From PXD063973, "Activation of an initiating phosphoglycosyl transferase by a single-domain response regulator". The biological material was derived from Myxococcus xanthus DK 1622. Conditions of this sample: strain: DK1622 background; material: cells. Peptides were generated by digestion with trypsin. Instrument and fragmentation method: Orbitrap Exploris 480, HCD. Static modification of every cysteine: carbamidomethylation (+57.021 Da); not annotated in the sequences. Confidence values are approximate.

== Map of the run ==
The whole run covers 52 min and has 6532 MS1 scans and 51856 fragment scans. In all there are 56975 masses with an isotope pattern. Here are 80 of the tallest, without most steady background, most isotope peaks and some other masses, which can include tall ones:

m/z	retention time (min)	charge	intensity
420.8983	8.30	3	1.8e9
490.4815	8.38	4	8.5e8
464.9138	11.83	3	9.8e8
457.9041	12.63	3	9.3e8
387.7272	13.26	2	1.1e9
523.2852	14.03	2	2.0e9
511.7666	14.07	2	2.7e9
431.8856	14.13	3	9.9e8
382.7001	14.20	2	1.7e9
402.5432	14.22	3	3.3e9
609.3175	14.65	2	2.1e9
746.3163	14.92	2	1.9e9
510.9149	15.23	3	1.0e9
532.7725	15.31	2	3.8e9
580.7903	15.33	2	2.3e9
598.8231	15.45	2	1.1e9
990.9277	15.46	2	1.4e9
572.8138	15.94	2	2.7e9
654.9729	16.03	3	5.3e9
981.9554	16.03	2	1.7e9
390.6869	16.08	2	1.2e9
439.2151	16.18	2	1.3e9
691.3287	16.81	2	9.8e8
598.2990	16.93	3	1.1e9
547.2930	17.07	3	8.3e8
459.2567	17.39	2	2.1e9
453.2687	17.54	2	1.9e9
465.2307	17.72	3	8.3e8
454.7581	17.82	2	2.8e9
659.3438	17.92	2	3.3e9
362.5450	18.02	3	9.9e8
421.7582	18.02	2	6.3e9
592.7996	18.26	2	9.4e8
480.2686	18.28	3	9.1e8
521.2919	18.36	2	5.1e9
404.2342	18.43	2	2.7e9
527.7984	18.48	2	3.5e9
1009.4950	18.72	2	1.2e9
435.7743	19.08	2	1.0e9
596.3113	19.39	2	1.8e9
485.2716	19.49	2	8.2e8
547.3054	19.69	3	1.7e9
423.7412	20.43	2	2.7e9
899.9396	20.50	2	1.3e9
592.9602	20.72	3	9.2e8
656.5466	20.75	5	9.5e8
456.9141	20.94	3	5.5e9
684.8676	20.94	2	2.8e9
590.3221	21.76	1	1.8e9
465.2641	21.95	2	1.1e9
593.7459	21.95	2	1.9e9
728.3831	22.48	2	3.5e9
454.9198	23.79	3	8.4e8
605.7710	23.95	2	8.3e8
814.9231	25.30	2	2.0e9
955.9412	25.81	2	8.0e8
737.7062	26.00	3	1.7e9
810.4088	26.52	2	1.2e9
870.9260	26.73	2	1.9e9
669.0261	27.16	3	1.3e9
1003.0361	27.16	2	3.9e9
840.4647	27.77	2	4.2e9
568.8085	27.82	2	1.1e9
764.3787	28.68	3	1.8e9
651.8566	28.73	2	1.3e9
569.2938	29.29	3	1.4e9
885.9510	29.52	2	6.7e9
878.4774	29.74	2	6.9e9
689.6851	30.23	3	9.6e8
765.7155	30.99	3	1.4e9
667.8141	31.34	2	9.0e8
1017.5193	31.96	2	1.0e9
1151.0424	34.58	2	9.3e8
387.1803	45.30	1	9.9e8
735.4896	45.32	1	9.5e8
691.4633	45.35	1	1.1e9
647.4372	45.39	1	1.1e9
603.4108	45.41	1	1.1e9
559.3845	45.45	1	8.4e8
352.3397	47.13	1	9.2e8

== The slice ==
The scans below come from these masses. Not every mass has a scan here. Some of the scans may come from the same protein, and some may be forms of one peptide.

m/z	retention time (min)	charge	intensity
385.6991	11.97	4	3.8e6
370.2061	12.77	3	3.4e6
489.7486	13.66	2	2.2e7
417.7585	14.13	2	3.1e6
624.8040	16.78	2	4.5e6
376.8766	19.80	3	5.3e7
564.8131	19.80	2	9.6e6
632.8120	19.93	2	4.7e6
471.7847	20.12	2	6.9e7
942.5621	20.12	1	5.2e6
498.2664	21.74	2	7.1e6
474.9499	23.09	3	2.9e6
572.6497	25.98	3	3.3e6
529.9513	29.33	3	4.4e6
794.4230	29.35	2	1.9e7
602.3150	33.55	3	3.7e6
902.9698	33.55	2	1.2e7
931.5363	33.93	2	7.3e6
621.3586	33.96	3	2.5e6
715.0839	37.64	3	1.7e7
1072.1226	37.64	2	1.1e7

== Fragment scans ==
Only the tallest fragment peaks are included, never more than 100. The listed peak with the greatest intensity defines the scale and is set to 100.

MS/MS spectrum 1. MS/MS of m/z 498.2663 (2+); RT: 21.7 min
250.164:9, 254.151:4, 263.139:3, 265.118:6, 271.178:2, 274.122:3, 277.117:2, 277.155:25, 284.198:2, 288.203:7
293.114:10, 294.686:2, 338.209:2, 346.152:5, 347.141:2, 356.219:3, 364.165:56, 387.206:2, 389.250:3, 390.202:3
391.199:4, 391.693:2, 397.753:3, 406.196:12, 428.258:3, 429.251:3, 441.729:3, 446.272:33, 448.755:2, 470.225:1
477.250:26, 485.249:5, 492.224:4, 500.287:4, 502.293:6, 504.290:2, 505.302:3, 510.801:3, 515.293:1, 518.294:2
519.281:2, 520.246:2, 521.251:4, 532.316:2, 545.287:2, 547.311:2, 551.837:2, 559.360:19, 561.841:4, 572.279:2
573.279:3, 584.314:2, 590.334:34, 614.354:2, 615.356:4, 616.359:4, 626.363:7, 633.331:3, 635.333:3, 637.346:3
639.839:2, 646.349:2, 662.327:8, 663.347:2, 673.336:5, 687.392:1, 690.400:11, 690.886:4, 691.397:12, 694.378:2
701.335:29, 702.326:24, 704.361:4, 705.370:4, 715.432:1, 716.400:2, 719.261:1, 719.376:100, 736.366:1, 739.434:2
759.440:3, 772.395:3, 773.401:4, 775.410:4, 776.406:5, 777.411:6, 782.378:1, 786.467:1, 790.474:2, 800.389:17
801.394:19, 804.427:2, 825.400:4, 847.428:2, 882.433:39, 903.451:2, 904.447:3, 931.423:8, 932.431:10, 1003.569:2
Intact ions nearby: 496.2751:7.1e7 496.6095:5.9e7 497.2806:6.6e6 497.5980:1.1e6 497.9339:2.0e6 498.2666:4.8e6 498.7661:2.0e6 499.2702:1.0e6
Interpreted peaks:
364.165,y3
477.250,y4
590.334,y5
719.376,y6
882.433,y7
441.729,y7++
277.155,b2
406.196,b3
519.281,b4
346.152,y3-H2O
347.141,y3-NH3
614.354,b5-H2O
265.118,YE-CO internal
274.122,IC internal
293.114,YE internal
338.209,ELI-H2O internal
356.219,ELI internal
387.206,LIC internal
Suggested sequence: LYELICGK - 0.98
From: Serine/threonine protein kinase (MXAN_6570, Q1CY31)

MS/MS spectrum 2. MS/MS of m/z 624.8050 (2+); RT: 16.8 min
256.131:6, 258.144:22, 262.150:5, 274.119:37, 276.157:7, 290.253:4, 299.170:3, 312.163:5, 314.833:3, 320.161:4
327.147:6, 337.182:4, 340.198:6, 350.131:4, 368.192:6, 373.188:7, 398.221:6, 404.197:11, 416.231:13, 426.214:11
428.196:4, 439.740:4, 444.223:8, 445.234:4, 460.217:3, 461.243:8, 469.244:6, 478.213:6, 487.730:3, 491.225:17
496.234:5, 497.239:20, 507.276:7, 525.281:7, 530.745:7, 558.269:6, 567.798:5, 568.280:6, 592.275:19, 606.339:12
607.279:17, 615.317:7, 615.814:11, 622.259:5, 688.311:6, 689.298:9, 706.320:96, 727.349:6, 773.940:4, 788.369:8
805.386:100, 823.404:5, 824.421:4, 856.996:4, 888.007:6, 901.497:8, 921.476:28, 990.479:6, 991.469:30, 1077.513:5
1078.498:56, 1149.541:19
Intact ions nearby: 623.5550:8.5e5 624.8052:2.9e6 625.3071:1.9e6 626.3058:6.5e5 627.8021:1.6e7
Interpreted peaks:
404.197,y3
491.225,y4
592.275,y5
706.320,y6
805.386,y7
991.469,y8
496.234,y8++
1078.498,y9
1149.541,y10
258.144,b3
444.223,b4
688.311,y6-H2O
689.298,y6-NH3
788.369,y7-NH3
487.730,y8-NH3++
530.745,y9-H2O++
426.214,b4-H2O
525.281,b5-H2O
416.231,a4
274.119,SW internal
373.188,SWV internal
Suggested sequence: VASWVNTSCPK - 0.99
From: Leucine--tRNA ligase (leuS, Q1D366)
Another precursor seems to contribute: TGPAPLSYGQTR, charge 2, m/z 624.32; its peaks: b3 256.131, y4 461.243, y7 824.421, y8 921.476

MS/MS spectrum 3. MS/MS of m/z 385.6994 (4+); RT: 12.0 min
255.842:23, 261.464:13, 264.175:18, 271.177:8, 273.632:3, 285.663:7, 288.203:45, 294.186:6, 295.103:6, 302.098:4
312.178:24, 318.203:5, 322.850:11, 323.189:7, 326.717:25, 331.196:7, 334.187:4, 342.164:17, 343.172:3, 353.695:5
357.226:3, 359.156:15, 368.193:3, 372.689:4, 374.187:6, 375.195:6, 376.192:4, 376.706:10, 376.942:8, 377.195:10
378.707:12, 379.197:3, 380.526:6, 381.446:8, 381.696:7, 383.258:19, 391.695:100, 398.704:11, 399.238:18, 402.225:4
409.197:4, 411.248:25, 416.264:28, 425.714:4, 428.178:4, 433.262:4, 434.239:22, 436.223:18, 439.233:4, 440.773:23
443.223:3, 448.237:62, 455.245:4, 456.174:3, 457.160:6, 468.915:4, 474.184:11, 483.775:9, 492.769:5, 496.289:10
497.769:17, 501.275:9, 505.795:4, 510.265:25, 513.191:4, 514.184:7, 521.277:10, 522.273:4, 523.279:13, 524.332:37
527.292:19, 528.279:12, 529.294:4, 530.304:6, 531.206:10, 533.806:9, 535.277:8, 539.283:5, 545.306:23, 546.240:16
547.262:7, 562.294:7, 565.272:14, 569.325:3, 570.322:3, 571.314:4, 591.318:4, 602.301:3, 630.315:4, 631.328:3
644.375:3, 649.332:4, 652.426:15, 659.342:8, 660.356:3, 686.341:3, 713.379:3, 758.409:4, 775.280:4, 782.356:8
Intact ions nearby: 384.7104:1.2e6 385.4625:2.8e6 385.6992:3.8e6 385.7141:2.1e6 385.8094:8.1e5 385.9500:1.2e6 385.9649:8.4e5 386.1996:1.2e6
Interpreted peaks:
312.178,y2
411.248,y3
524.332,y4
652.426,y5
326.717,y5++
383.258,y6++
255.842,y6+++
440.773,y7++
294.186,y7+++
533.806,y9++
591.318,y10++
359.156,b3
474.184,b4
531.206,b5
775.280,b7
565.272,b10++
318.203,y5-NH3++
496.289,y8-H2O++
456.174,b4-H2O
457.160,b4-NH3
513.191,b5-H2O
514.184,b5-NH3
381.446,precursor-NH3++++
302.098,DGE internal
381.696,precursor-NH3++++ isotope
Suggested sequence: KDDDGEDLKLVHR - 0.99
From: Serine/threonine protein kinase (MXAN_6570, Q1CY31)

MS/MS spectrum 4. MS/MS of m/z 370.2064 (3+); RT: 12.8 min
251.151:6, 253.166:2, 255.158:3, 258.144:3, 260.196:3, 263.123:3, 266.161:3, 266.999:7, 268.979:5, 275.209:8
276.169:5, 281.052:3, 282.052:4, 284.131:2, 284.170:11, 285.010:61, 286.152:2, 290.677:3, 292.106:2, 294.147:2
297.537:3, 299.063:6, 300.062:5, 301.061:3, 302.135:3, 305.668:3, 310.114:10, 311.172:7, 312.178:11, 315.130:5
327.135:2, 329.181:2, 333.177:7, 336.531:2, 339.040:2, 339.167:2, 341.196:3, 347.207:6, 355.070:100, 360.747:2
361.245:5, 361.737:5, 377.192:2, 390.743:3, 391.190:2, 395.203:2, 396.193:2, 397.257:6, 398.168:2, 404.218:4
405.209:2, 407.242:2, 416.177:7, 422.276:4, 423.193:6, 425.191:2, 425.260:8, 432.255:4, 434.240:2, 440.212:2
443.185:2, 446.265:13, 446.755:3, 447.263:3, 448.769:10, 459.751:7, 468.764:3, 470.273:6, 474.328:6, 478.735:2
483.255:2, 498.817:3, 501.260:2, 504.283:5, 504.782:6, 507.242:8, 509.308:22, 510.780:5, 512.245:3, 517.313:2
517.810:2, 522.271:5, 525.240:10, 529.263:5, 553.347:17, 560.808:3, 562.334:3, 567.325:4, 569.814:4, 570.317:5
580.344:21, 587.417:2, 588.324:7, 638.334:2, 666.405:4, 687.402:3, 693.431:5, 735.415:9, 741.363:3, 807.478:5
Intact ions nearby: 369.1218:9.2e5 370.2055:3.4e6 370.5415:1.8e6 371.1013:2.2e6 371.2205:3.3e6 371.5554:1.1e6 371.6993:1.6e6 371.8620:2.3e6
Interpreted peaks:
275.209,y2
422.276,y3
509.308,y4
255.158,y4++
580.344,y5
290.677,y5++
693.431,y6
807.478,y7
468.764,y8++
504.283,y9++
302.135,b3
416.177,b4
529.263,b5
562.334,y5-H2O
459.751,y8-H2O++
398.168,b4-H2O
504.782,y9++ isotope
Suggested sequence: TAENIASFKK - 0.99
From: Leucine--tRNA ligase (leuS, Q1D366)
Another precursor seems to contribute: GHDIVYIHR, charge 3, m/z 370.53; its peaks: b3 310.114, y2 312.178, y3 425.260, b5 522.271, y4 588.324

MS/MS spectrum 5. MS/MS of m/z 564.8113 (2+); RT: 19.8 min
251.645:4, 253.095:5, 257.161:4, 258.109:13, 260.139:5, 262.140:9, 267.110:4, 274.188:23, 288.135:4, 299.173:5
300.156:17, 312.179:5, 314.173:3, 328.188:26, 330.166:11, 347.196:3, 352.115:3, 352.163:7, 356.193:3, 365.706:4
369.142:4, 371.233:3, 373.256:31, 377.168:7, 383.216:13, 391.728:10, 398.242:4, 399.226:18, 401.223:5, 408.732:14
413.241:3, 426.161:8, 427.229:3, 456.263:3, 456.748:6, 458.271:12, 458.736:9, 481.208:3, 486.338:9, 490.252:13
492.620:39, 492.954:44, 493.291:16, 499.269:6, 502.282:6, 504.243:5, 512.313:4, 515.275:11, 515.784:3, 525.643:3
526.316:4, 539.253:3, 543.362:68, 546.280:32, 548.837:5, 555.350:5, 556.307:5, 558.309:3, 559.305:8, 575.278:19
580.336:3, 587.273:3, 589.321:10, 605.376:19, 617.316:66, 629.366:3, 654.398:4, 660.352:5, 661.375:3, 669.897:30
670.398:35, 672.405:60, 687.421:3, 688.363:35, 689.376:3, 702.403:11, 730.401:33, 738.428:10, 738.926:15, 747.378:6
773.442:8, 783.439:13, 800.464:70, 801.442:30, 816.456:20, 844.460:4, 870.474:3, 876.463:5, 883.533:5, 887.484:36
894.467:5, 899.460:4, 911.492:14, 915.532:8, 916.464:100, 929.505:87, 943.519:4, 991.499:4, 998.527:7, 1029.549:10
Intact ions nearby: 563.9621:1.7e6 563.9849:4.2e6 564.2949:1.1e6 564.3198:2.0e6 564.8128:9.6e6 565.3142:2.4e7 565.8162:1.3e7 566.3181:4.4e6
Interpreted peaks:
312.179,y2
383.216,y3
546.280,y4
617.316,y5
730.401,y6
365.706,y6++
801.442,y7
401.223,y7++
916.464,y8
458.736,y8++
1029.549,y9
515.275,y9++
328.188,b3
399.226,b4
512.313,b5
300.156,LDA internal
413.241,LDAL internal
Suggested sequence: VLDALAYAHR - 0.99
From: Serine/threonine protein kinase (MXAN_6570, Q1CY31)
Another precursor seems to contribute: DVHELGRPVTALQVR, charge 3, m/z 563.98; its peaks: y2 274.188, b3 352.163, b4 481.208, y6 687.421, y8 883.533

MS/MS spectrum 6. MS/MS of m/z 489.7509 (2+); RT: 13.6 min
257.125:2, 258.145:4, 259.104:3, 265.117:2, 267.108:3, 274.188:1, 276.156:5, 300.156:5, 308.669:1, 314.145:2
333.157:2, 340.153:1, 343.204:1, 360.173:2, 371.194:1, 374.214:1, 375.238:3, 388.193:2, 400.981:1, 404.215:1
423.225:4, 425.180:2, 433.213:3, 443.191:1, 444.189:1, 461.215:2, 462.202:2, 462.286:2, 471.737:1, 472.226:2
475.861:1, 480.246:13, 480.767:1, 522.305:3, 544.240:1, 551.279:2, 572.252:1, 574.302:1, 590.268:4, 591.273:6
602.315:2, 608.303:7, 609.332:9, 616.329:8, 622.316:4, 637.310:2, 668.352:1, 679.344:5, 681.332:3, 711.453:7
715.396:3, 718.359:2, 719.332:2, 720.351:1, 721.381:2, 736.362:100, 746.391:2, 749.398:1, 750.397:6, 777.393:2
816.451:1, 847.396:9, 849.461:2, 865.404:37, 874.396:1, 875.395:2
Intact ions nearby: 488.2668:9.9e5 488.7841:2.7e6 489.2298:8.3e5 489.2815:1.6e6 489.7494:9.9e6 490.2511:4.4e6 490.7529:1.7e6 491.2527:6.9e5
Interpreted peaks:
276.156,y2
423.225,y3
480.246,y4
608.303,y5
679.344,y6
736.362,y7
865.404,y8
300.156,b3
371.194,b4
258.145,y2-H2O
591.273,y5-NH3
718.359,y7-H2O
719.332,y7-NH3
360.173,y7-NH3++
847.396,y8-H2O
257.125,GAQ internal
314.145,GAQG internal
333.157,QGF internal
462.202,QGFE internal
Suggested sequence: LEGAQGFEK - 0.90
From: Serine/threonine protein kinase (MXAN_6570, Q1CY31)

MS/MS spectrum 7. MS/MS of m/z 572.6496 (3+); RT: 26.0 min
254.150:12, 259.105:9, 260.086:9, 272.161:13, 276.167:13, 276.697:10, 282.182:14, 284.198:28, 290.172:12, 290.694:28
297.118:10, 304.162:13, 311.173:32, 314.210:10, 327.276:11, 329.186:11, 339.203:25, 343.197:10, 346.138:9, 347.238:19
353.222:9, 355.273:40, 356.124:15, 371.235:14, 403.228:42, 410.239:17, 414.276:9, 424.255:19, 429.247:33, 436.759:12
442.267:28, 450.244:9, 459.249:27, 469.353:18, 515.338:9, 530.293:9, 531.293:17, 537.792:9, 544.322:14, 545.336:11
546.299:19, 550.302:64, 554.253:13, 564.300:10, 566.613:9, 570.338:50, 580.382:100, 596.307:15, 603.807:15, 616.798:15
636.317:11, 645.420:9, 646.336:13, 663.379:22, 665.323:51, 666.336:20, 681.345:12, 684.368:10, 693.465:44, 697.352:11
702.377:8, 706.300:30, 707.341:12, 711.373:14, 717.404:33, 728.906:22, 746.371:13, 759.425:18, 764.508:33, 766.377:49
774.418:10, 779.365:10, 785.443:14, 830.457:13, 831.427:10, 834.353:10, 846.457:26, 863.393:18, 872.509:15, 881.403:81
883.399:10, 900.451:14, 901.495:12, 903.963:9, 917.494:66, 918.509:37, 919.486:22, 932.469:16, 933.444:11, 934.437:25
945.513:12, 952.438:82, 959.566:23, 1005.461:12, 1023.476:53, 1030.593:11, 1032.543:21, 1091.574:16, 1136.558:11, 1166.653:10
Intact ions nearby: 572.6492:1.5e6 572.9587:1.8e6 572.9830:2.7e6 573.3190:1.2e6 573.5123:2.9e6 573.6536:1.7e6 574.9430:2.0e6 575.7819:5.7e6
Interpreted peaks:
304.162,y2
403.228,y3
550.302,y4
665.323,y5
766.377,y6
881.403,y7
952.438,y8
1023.476,y9
1136.558,y10
681.345,y12++
355.273,b3
580.382,b5
290.694,b5++
693.465,b6
347.238,b6++
764.508,b7
1166.653,b11
863.393,y7-H2O
934.437,y8-H2O
1005.461,y9-H2O
282.182,b5-NH3++
327.276,a3
339.203,LPQ internal
410.239,PQLA internal
596.307,PQLAAD internal
Suggested sequence: KILPQLAADTDFVER - 0.99
From: Serine/threonine protein kinase (MXAN_6570, Q1CY31)

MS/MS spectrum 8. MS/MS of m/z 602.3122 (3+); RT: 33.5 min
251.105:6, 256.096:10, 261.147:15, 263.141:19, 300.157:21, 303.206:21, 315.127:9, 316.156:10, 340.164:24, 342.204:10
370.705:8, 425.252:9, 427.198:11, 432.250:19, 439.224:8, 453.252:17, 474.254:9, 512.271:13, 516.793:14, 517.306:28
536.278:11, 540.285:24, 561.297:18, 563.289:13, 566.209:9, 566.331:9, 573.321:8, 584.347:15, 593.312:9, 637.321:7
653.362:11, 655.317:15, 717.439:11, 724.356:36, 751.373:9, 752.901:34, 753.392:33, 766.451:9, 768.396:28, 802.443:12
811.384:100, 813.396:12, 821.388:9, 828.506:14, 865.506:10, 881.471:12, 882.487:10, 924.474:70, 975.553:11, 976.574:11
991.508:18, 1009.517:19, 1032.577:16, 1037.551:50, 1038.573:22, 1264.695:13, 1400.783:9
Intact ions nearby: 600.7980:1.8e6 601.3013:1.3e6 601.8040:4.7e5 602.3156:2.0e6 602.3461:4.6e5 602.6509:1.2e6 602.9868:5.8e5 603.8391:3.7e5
Interpreted peaks:
432.250,y4
561.297,y5
724.356,y6
811.384,y7
924.474,y8
1037.551,y9
1264.695,y11
316.156,b3
655.317,b6
768.396,b7
881.471,b8
751.373,b7-NH3
976.574,b9-H2O
340.164,PQN internal
427.198,SPQN internal
453.252,PQNI internal
566.331,PQNIL internal
Suggested sequence: DISPQNILISYEGEVK - 0.90
From: Serine/threonine protein kinase (MXAN_6570, Q1CY31)

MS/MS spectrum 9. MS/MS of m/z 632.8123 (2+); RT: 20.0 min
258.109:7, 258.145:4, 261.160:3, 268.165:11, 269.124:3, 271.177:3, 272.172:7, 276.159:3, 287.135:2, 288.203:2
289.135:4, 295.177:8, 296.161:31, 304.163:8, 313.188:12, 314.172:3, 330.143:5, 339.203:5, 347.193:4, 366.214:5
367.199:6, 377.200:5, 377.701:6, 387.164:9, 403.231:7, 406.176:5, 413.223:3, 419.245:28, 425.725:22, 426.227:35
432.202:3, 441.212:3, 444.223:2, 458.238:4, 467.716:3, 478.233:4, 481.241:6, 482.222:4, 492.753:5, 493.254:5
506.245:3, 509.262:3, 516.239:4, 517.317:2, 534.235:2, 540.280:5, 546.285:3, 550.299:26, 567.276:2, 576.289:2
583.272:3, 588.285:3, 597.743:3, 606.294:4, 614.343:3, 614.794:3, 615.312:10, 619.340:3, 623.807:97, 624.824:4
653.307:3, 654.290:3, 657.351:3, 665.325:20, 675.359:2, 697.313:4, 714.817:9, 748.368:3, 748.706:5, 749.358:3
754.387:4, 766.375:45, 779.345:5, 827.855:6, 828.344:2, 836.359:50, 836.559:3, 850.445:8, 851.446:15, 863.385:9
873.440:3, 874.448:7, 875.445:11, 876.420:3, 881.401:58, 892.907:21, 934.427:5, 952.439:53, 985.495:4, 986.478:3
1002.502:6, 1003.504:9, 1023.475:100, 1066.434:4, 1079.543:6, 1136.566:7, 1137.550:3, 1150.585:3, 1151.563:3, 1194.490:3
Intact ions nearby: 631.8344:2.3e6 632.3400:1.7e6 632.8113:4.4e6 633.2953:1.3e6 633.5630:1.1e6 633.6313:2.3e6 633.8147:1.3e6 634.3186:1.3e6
Against scan 7, this peptide measures about 451.32 Da lighter. Shared peaks include scan 7's y3, y4, y5, y6, y7, y8, y9 and y10. Shifted by that mass: scan 7's b7 to 313.188 (b3 here).
Interpreted peaks:
304.163,y2
403.231,y3
550.299,y4
665.325,y5
766.375,y6
881.401,y7
952.439,y8
1023.475,y9
1136.566,y10
313.188,b3
287.135,y2-NH3
748.368,y6-H2O
863.385,y7-H2O
432.202,y7-H2O++
934.427,y8-H2O
467.716,y8-H2O++
295.177,b3-H2O
296.161,b3-NH3
366.214,b4-H2O
367.199,b4-NH3
481.241,b5-H2O
482.222,b5-NH3
583.272,b6-NH3
697.313,b7-H2O
623.807,precursor-H2O++
258.109,AAD internal
Suggested sequence: QLAADTDFVER - 0.99
From: Serine/threonine protein kinase (MXAN_6570, Q1CY31)

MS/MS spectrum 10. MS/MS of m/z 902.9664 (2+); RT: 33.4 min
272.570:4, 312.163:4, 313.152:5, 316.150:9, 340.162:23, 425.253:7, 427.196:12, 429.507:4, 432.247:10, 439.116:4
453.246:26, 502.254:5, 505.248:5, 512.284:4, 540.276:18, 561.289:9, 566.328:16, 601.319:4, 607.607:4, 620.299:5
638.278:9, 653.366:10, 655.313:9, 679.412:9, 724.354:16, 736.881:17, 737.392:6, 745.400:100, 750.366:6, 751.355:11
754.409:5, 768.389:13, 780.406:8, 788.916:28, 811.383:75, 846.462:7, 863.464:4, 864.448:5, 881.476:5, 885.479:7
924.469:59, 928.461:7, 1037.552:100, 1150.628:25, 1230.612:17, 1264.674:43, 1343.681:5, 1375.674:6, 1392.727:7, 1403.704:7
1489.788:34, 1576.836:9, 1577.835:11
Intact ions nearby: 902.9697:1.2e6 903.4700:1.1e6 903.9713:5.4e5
Same neutral mass as scan 8, in a different charge state and at about the same time. The peaks in common include that scan's b8, y4, y5, y6, y7, y8, y9 and y11.
Interpreted peaks:
432.247,y4
561.289,y5
724.354,y6
811.383,y7
924.469,y8
1037.552,y9
1150.628,y10
1264.674,y11
1392.727,y12
1489.788,y13
745.400,y13++
1576.836,y14
788.916,y14++
316.150,b3
655.313,b6
768.389,b7
881.476,b8
736.881,y13-NH3++
780.406,y14-NH3++
638.278,b6-NH3
751.355,b7-NH3
863.464,b8-H2O
864.448,b8-NH3
313.152,SPQ internal
340.162,PQN internal
427.196,SPQN internal
453.246,PQNI internal
566.328,PQNIL internal
679.412,PQNILI internal
1577.835,y14 isotope
Suggested sequence: DISPQNILISYEGEVK - 0.99
From: Serine/threonine protein kinase (MXAN_6570, Q1CY31)

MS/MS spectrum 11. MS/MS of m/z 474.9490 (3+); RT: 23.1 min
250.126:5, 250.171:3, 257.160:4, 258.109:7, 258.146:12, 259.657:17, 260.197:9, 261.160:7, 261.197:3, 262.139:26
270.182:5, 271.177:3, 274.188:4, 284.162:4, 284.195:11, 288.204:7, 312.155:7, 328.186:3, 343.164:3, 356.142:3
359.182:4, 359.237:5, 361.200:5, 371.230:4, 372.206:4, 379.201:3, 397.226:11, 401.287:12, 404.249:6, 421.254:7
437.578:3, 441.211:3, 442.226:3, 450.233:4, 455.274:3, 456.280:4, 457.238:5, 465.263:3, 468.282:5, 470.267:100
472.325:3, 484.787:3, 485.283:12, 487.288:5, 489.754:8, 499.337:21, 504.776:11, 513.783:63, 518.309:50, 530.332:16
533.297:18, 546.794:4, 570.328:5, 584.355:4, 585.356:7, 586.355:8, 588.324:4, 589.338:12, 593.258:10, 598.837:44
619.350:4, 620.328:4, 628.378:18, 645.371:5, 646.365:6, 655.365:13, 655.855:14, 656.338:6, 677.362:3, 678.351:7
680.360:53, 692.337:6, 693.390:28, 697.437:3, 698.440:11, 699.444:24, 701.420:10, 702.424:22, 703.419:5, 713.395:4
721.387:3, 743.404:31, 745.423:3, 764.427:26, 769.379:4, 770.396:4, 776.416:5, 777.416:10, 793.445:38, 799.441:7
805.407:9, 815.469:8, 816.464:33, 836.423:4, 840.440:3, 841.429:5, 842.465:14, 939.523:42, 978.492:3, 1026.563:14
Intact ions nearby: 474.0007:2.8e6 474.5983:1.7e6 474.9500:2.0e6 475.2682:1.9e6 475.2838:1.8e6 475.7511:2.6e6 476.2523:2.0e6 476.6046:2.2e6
Interpreted peaks:
499.337,y4
250.171,y4++
628.378,y5
743.404,y6
372.206,y6++
842.465,y7
939.523,y8
470.267,y8++
1026.563,y9
513.783,y9++
570.328,y10++
598.837,y11++
655.365,y12++
284.195,b3
504.776,y9-H2O++
646.365,y12-H2O++
258.146,GLS internal
284.162,SPV internal
312.155,PVD internal
371.230,LGLS internal
Suggested sequence: LLGLSPVDEPVKR - 0.98
From: Leucine--tRNA ligase (leuS, Q1D366)
Another precursor seems to contribute: LVKDYGEVPFVR, charge 3, m/z 474.60; its peaks: y2 274.188, y3 421.254, b4 456.280, y4 518.309, b5 619.350, b7 805.407

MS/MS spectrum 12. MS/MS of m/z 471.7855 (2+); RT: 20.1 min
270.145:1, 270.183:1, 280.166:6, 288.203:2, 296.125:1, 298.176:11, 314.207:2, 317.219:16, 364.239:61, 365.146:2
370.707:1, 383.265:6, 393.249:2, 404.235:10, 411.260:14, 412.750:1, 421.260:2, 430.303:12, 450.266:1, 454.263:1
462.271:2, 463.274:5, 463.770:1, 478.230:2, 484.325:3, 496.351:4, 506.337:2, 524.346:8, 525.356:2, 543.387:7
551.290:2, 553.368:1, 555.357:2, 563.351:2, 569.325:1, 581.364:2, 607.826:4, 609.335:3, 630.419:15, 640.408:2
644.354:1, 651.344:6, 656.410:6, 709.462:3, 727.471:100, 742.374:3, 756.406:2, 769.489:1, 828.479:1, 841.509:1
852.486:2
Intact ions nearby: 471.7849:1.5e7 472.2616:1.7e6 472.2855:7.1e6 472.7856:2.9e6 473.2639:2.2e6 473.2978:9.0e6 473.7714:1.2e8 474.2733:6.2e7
Interpreted peaks:
317.219,y3
430.303,y4
543.387,y5
630.419,y6
727.471,y7
364.239,y7++
841.509,y8
421.260,y8++
709.462,y7-H2O
412.750,y8-NH3++
296.125,b3-NH3
463.274,precursor-NH3++
280.166,PSI-H2O internal
298.176,PSI internal
314.207,SII internal
411.260,PSII internal
524.346,PSIIL internal
581.364,PSIILG internal
Suggested sequence: TNPSIILGK - 0.99
From: Serine/threonine protein kinase (MXAN_6570, Q1CY31)

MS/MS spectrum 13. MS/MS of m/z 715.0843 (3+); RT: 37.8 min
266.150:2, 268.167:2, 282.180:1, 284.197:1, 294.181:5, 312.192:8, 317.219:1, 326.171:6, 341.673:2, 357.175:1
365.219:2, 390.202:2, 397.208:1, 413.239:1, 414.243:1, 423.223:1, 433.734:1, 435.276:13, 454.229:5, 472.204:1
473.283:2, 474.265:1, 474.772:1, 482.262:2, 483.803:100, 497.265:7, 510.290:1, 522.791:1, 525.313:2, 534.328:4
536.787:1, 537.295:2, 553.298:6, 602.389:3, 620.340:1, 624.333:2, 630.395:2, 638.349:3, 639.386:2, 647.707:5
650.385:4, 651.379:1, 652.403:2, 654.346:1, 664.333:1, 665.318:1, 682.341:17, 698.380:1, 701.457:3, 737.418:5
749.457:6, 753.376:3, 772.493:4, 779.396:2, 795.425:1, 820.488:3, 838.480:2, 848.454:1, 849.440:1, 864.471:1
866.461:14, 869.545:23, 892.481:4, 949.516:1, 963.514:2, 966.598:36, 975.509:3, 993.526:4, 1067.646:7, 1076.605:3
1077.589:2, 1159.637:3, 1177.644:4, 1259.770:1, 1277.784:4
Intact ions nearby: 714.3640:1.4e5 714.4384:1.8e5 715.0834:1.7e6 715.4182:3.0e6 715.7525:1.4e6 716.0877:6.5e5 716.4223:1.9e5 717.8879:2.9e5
Interpreted peaks:
317.219,y3
602.389,y6
701.457,y7
772.493,y8
869.545,y9
435.276,y9++
966.598,y10
483.803,y10++
1067.646,y11
534.328,y11++
1277.784,y13
282.180,b3
510.290,b5
638.349,b6
737.418,b7
866.461,b8
963.514,b9
1076.605,b10
1177.644,b11
1259.770,y13-H2O
630.395,y13-H2O++
620.340,b6-H2O
848.454,b8-H2O
849.440,b8-NH3
1159.637,b11-H2O
266.150,PPA internal
268.167,PAV internal
284.197,ALV internal
294.181,PLT-H2O internal
312.192,PLT internal
326.171,PLD internal
357.175,LDQ internal
365.219,PPAV internal
397.208,APLD internal
454.229,PLDQ internal
472.204,DQVE internal
553.298,PLDQV internal
682.341,PLDQVE internal
Suggested sequence: IAPLDQVEPLTPPAVTALVAK - 0.99
From: Serine/threonine protein kinase (MXAN_6570, Q1CY31)

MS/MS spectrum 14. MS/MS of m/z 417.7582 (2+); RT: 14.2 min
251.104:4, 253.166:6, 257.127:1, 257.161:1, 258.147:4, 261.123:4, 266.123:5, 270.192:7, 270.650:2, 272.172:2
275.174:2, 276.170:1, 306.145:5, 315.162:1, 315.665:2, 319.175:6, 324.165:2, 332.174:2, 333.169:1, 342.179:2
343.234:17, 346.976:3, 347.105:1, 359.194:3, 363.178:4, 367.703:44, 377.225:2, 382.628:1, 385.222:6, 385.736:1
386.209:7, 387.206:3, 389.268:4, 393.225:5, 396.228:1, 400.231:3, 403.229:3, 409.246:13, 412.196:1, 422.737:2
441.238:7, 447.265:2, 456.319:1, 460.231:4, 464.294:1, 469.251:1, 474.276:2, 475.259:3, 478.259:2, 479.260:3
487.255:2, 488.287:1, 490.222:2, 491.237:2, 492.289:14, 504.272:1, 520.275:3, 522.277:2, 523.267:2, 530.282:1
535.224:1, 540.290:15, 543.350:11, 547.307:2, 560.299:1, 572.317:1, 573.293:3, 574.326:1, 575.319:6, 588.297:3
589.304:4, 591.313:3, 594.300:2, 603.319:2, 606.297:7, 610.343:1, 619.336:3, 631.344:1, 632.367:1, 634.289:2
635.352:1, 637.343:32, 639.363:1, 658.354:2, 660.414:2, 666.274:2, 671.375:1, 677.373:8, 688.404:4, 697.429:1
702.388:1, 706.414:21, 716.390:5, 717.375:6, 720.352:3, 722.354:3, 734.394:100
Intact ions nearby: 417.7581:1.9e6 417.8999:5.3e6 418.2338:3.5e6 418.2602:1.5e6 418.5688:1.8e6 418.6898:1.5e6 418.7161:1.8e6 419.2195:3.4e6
Interpreted peaks:
343.234,y3
456.319,y4
543.350,y5
706.414,y6
688.404,b6
474.276,b4-H2O
475.259,b4-NH3
671.375,b6-NH3
660.414,a6
409.246,precursor-NH3++
Suggested sequence: KYSLPVK - 0.85 / anything else - 0.15
From: Leucine--tRNA ligase (leuS, Q1D366)
Another precursor seems to contribute: IVSAFPPHQQK, charge 3, m/z 417.90; its peaks: y2 275.174, y3 403.229, y4 540.290, y5 637.343, y6 734.394

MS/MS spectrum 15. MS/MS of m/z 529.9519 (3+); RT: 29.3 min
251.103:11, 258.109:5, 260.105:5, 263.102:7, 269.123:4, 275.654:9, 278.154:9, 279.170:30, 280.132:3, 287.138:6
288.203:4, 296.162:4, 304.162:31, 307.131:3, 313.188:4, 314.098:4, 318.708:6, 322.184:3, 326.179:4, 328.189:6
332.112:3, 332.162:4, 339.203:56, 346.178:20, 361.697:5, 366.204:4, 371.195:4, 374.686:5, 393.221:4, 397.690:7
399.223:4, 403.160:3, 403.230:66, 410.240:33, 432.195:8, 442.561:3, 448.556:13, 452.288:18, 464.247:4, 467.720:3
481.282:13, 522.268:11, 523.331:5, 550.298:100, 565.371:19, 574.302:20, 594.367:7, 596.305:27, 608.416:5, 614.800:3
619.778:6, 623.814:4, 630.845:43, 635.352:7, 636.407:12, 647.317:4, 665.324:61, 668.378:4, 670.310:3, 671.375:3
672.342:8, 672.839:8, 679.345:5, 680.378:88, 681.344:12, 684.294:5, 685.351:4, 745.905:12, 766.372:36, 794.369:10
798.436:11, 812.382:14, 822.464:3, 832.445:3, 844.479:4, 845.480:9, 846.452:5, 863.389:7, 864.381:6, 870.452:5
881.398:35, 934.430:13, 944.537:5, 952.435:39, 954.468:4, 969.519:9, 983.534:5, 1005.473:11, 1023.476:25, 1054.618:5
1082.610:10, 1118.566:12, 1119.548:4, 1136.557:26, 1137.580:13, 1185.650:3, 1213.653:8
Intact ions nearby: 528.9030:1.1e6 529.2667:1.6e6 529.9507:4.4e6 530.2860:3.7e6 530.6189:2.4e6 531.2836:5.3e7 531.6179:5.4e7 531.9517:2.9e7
Against scan 7, this peptide measures about 128.09 Da lighter. Shared peaks include scan 7's y4, y5, y6, y7, y8, y9, y10 and y12++. Moved by the same mass: that scan's b5 to 452.288 (b4 here), b6 to 565.371 (b5 here), b7 to 636.407 (b6 here).
Interpreted peaks:
304.162,y2
403.230,y3
550.298,y4
275.654,y4++
665.324,y5
766.372,y6
881.398,y7
952.435,y8
1023.476,y9
1136.557,y10
681.344,y12++
452.288,b4
565.371,b5
636.407,b6
822.464,b8
287.138,y2-NH3
647.317,y5-H2O
374.686,y6-H2O++
863.389,y7-H2O
864.381,y7-NH3
432.195,y7-H2O++
934.430,y8-H2O
467.720,y8-H2O++
1005.473,y9-H2O
608.416,a6
258.109,AAD internal
263.102,DF internal
313.188,QLA internal
314.098,DTD-H2O internal
332.112,DTD internal
339.203,LPQ internal
371.195,LAAD internal
410.240,PQLA internal
596.305,PQLAAD internal
Suggested sequence: ILPQLAADTDFVER - 0.99
From: Serine/threonine protein kinase (MXAN_6570, Q1CY31)

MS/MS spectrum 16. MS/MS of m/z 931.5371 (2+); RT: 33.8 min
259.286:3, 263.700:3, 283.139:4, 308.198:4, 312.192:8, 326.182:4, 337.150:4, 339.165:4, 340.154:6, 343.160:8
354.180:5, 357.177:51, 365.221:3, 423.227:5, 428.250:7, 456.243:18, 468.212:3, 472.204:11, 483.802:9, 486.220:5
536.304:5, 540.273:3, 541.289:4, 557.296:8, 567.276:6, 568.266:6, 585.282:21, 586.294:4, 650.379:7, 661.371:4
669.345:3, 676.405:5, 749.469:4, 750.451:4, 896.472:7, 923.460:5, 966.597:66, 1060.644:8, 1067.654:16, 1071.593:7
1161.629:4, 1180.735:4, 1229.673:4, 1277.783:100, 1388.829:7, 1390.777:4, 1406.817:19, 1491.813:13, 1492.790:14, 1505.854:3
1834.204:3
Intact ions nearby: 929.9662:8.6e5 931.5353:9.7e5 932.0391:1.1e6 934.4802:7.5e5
Against scan 13, this peptide measures about 281.17 Da lighter. The peaks in common include scan 13's y10, y10++, y11 and y13. Shifted by that mass: scan 13's b6 to 357.177 (b3 here), b7 to 456.243 (b4 here), b8 to 585.282 (b5 here), b11 to 896.472 (b8 here).
Interpreted peaks:
966.597,y10
483.802,y10++
1067.654,y11
1180.735,y12
1277.783,y13
1406.817,y14
357.177,b3
456.243,b4
585.282,b5
896.472,b8
1161.629,b11
1388.829,y14-H2O
339.165,b3-H2O
340.154,b3-NH3
567.276,b5-H2O
568.266,b5-NH3
428.250,a4
557.296,a5
312.192,PLT internal
343.160,DQV internal
365.221,PPAV internal
472.204,DQVE internal
Suggested sequence: LDQVEPLTPPAVTALVAK - 0.90
From: Serine/threonine protein kinase (MXAN_6570, Q1CY31)

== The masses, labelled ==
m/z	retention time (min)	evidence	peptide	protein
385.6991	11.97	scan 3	KDDDGEDLKLVHR	Serine/threonine protein kinase (Q1CY31)
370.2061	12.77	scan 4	TAENIASFKK	leuS
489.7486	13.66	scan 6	LEGAQGFEK	Serine/threonine protein kinase (Q1CY31)
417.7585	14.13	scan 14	KYSLPVK	leuS
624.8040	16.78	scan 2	VASWVNTSCPK	leuS
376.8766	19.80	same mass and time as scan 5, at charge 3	VLDALAYAHR	Serine/threonine protein kinase (Q1CY31)
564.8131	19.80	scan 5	VLDALAYAHR	Serine/threonine protein kinase (Q1CY31)
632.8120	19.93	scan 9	QLAADTDFVER	Serine/threonine protein kinase (Q1CY31)
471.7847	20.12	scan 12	TNPSIILGK	Serine/threonine protein kinase (Q1CY31)
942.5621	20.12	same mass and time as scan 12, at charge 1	TNPSIILGK	Serine/threonine protein kinase (Q1CY31)
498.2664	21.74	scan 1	LYELICGK	Serine/threonine protein kinase (Q1CY31)
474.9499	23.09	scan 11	LLGLSPVDEPVKR	leuS
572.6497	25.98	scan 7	KILPQLAADTDFVER	Serine/threonine protein kinase (Q1CY31)
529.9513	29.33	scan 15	ILPQLAADTDFVER	Serine/threonine protein kinase (Q1CY31)
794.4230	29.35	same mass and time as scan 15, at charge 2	ILPQLAADTDFVER	Serine/threonine protein kinase (Q1CY31)
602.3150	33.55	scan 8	DISPQNILISYEGEVK	Serine/threonine protein kinase (Q1CY31)
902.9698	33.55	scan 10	DISPQNILISYEGEVK	Serine/threonine protein kinase (Q1CY31)
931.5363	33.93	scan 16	LDQVEPLTPPAVTALVAK	Serine/threonine protein kinase (Q1CY31)
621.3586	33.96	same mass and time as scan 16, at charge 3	LDQVEPLTPPAVTALVAK	Serine/threonine protein kinase (Q1CY31)
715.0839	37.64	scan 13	IAPLDQVEPLTPPAVTALVAK	Serine/threonine protein kinase (Q1CY31)
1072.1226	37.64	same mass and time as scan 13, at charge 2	IAPLDQVEPLTPPAVTALVAK	Serine/threonine protein kinase (Q1CY31)

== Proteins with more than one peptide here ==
- Scans 1, 3, 5, 6, 7, 8, 9, 10, 12, 13, 15 and 16: 11 peptides of Serine/threonine protein kinase (MXAN_6570, Q1CY31). These scans cover residues 58-66, 72-86, 153-162, 164-192, 208-216, 243-250 and 270-290 of its 1243 residues.
- Scans 2, 4, 11 and 14: 4 peptides of Leucine--tRNA ligase (leuS, Q1D366). These scans cover residues 101-110, 353-359, 483-493 and 565-577 of its 831 residues.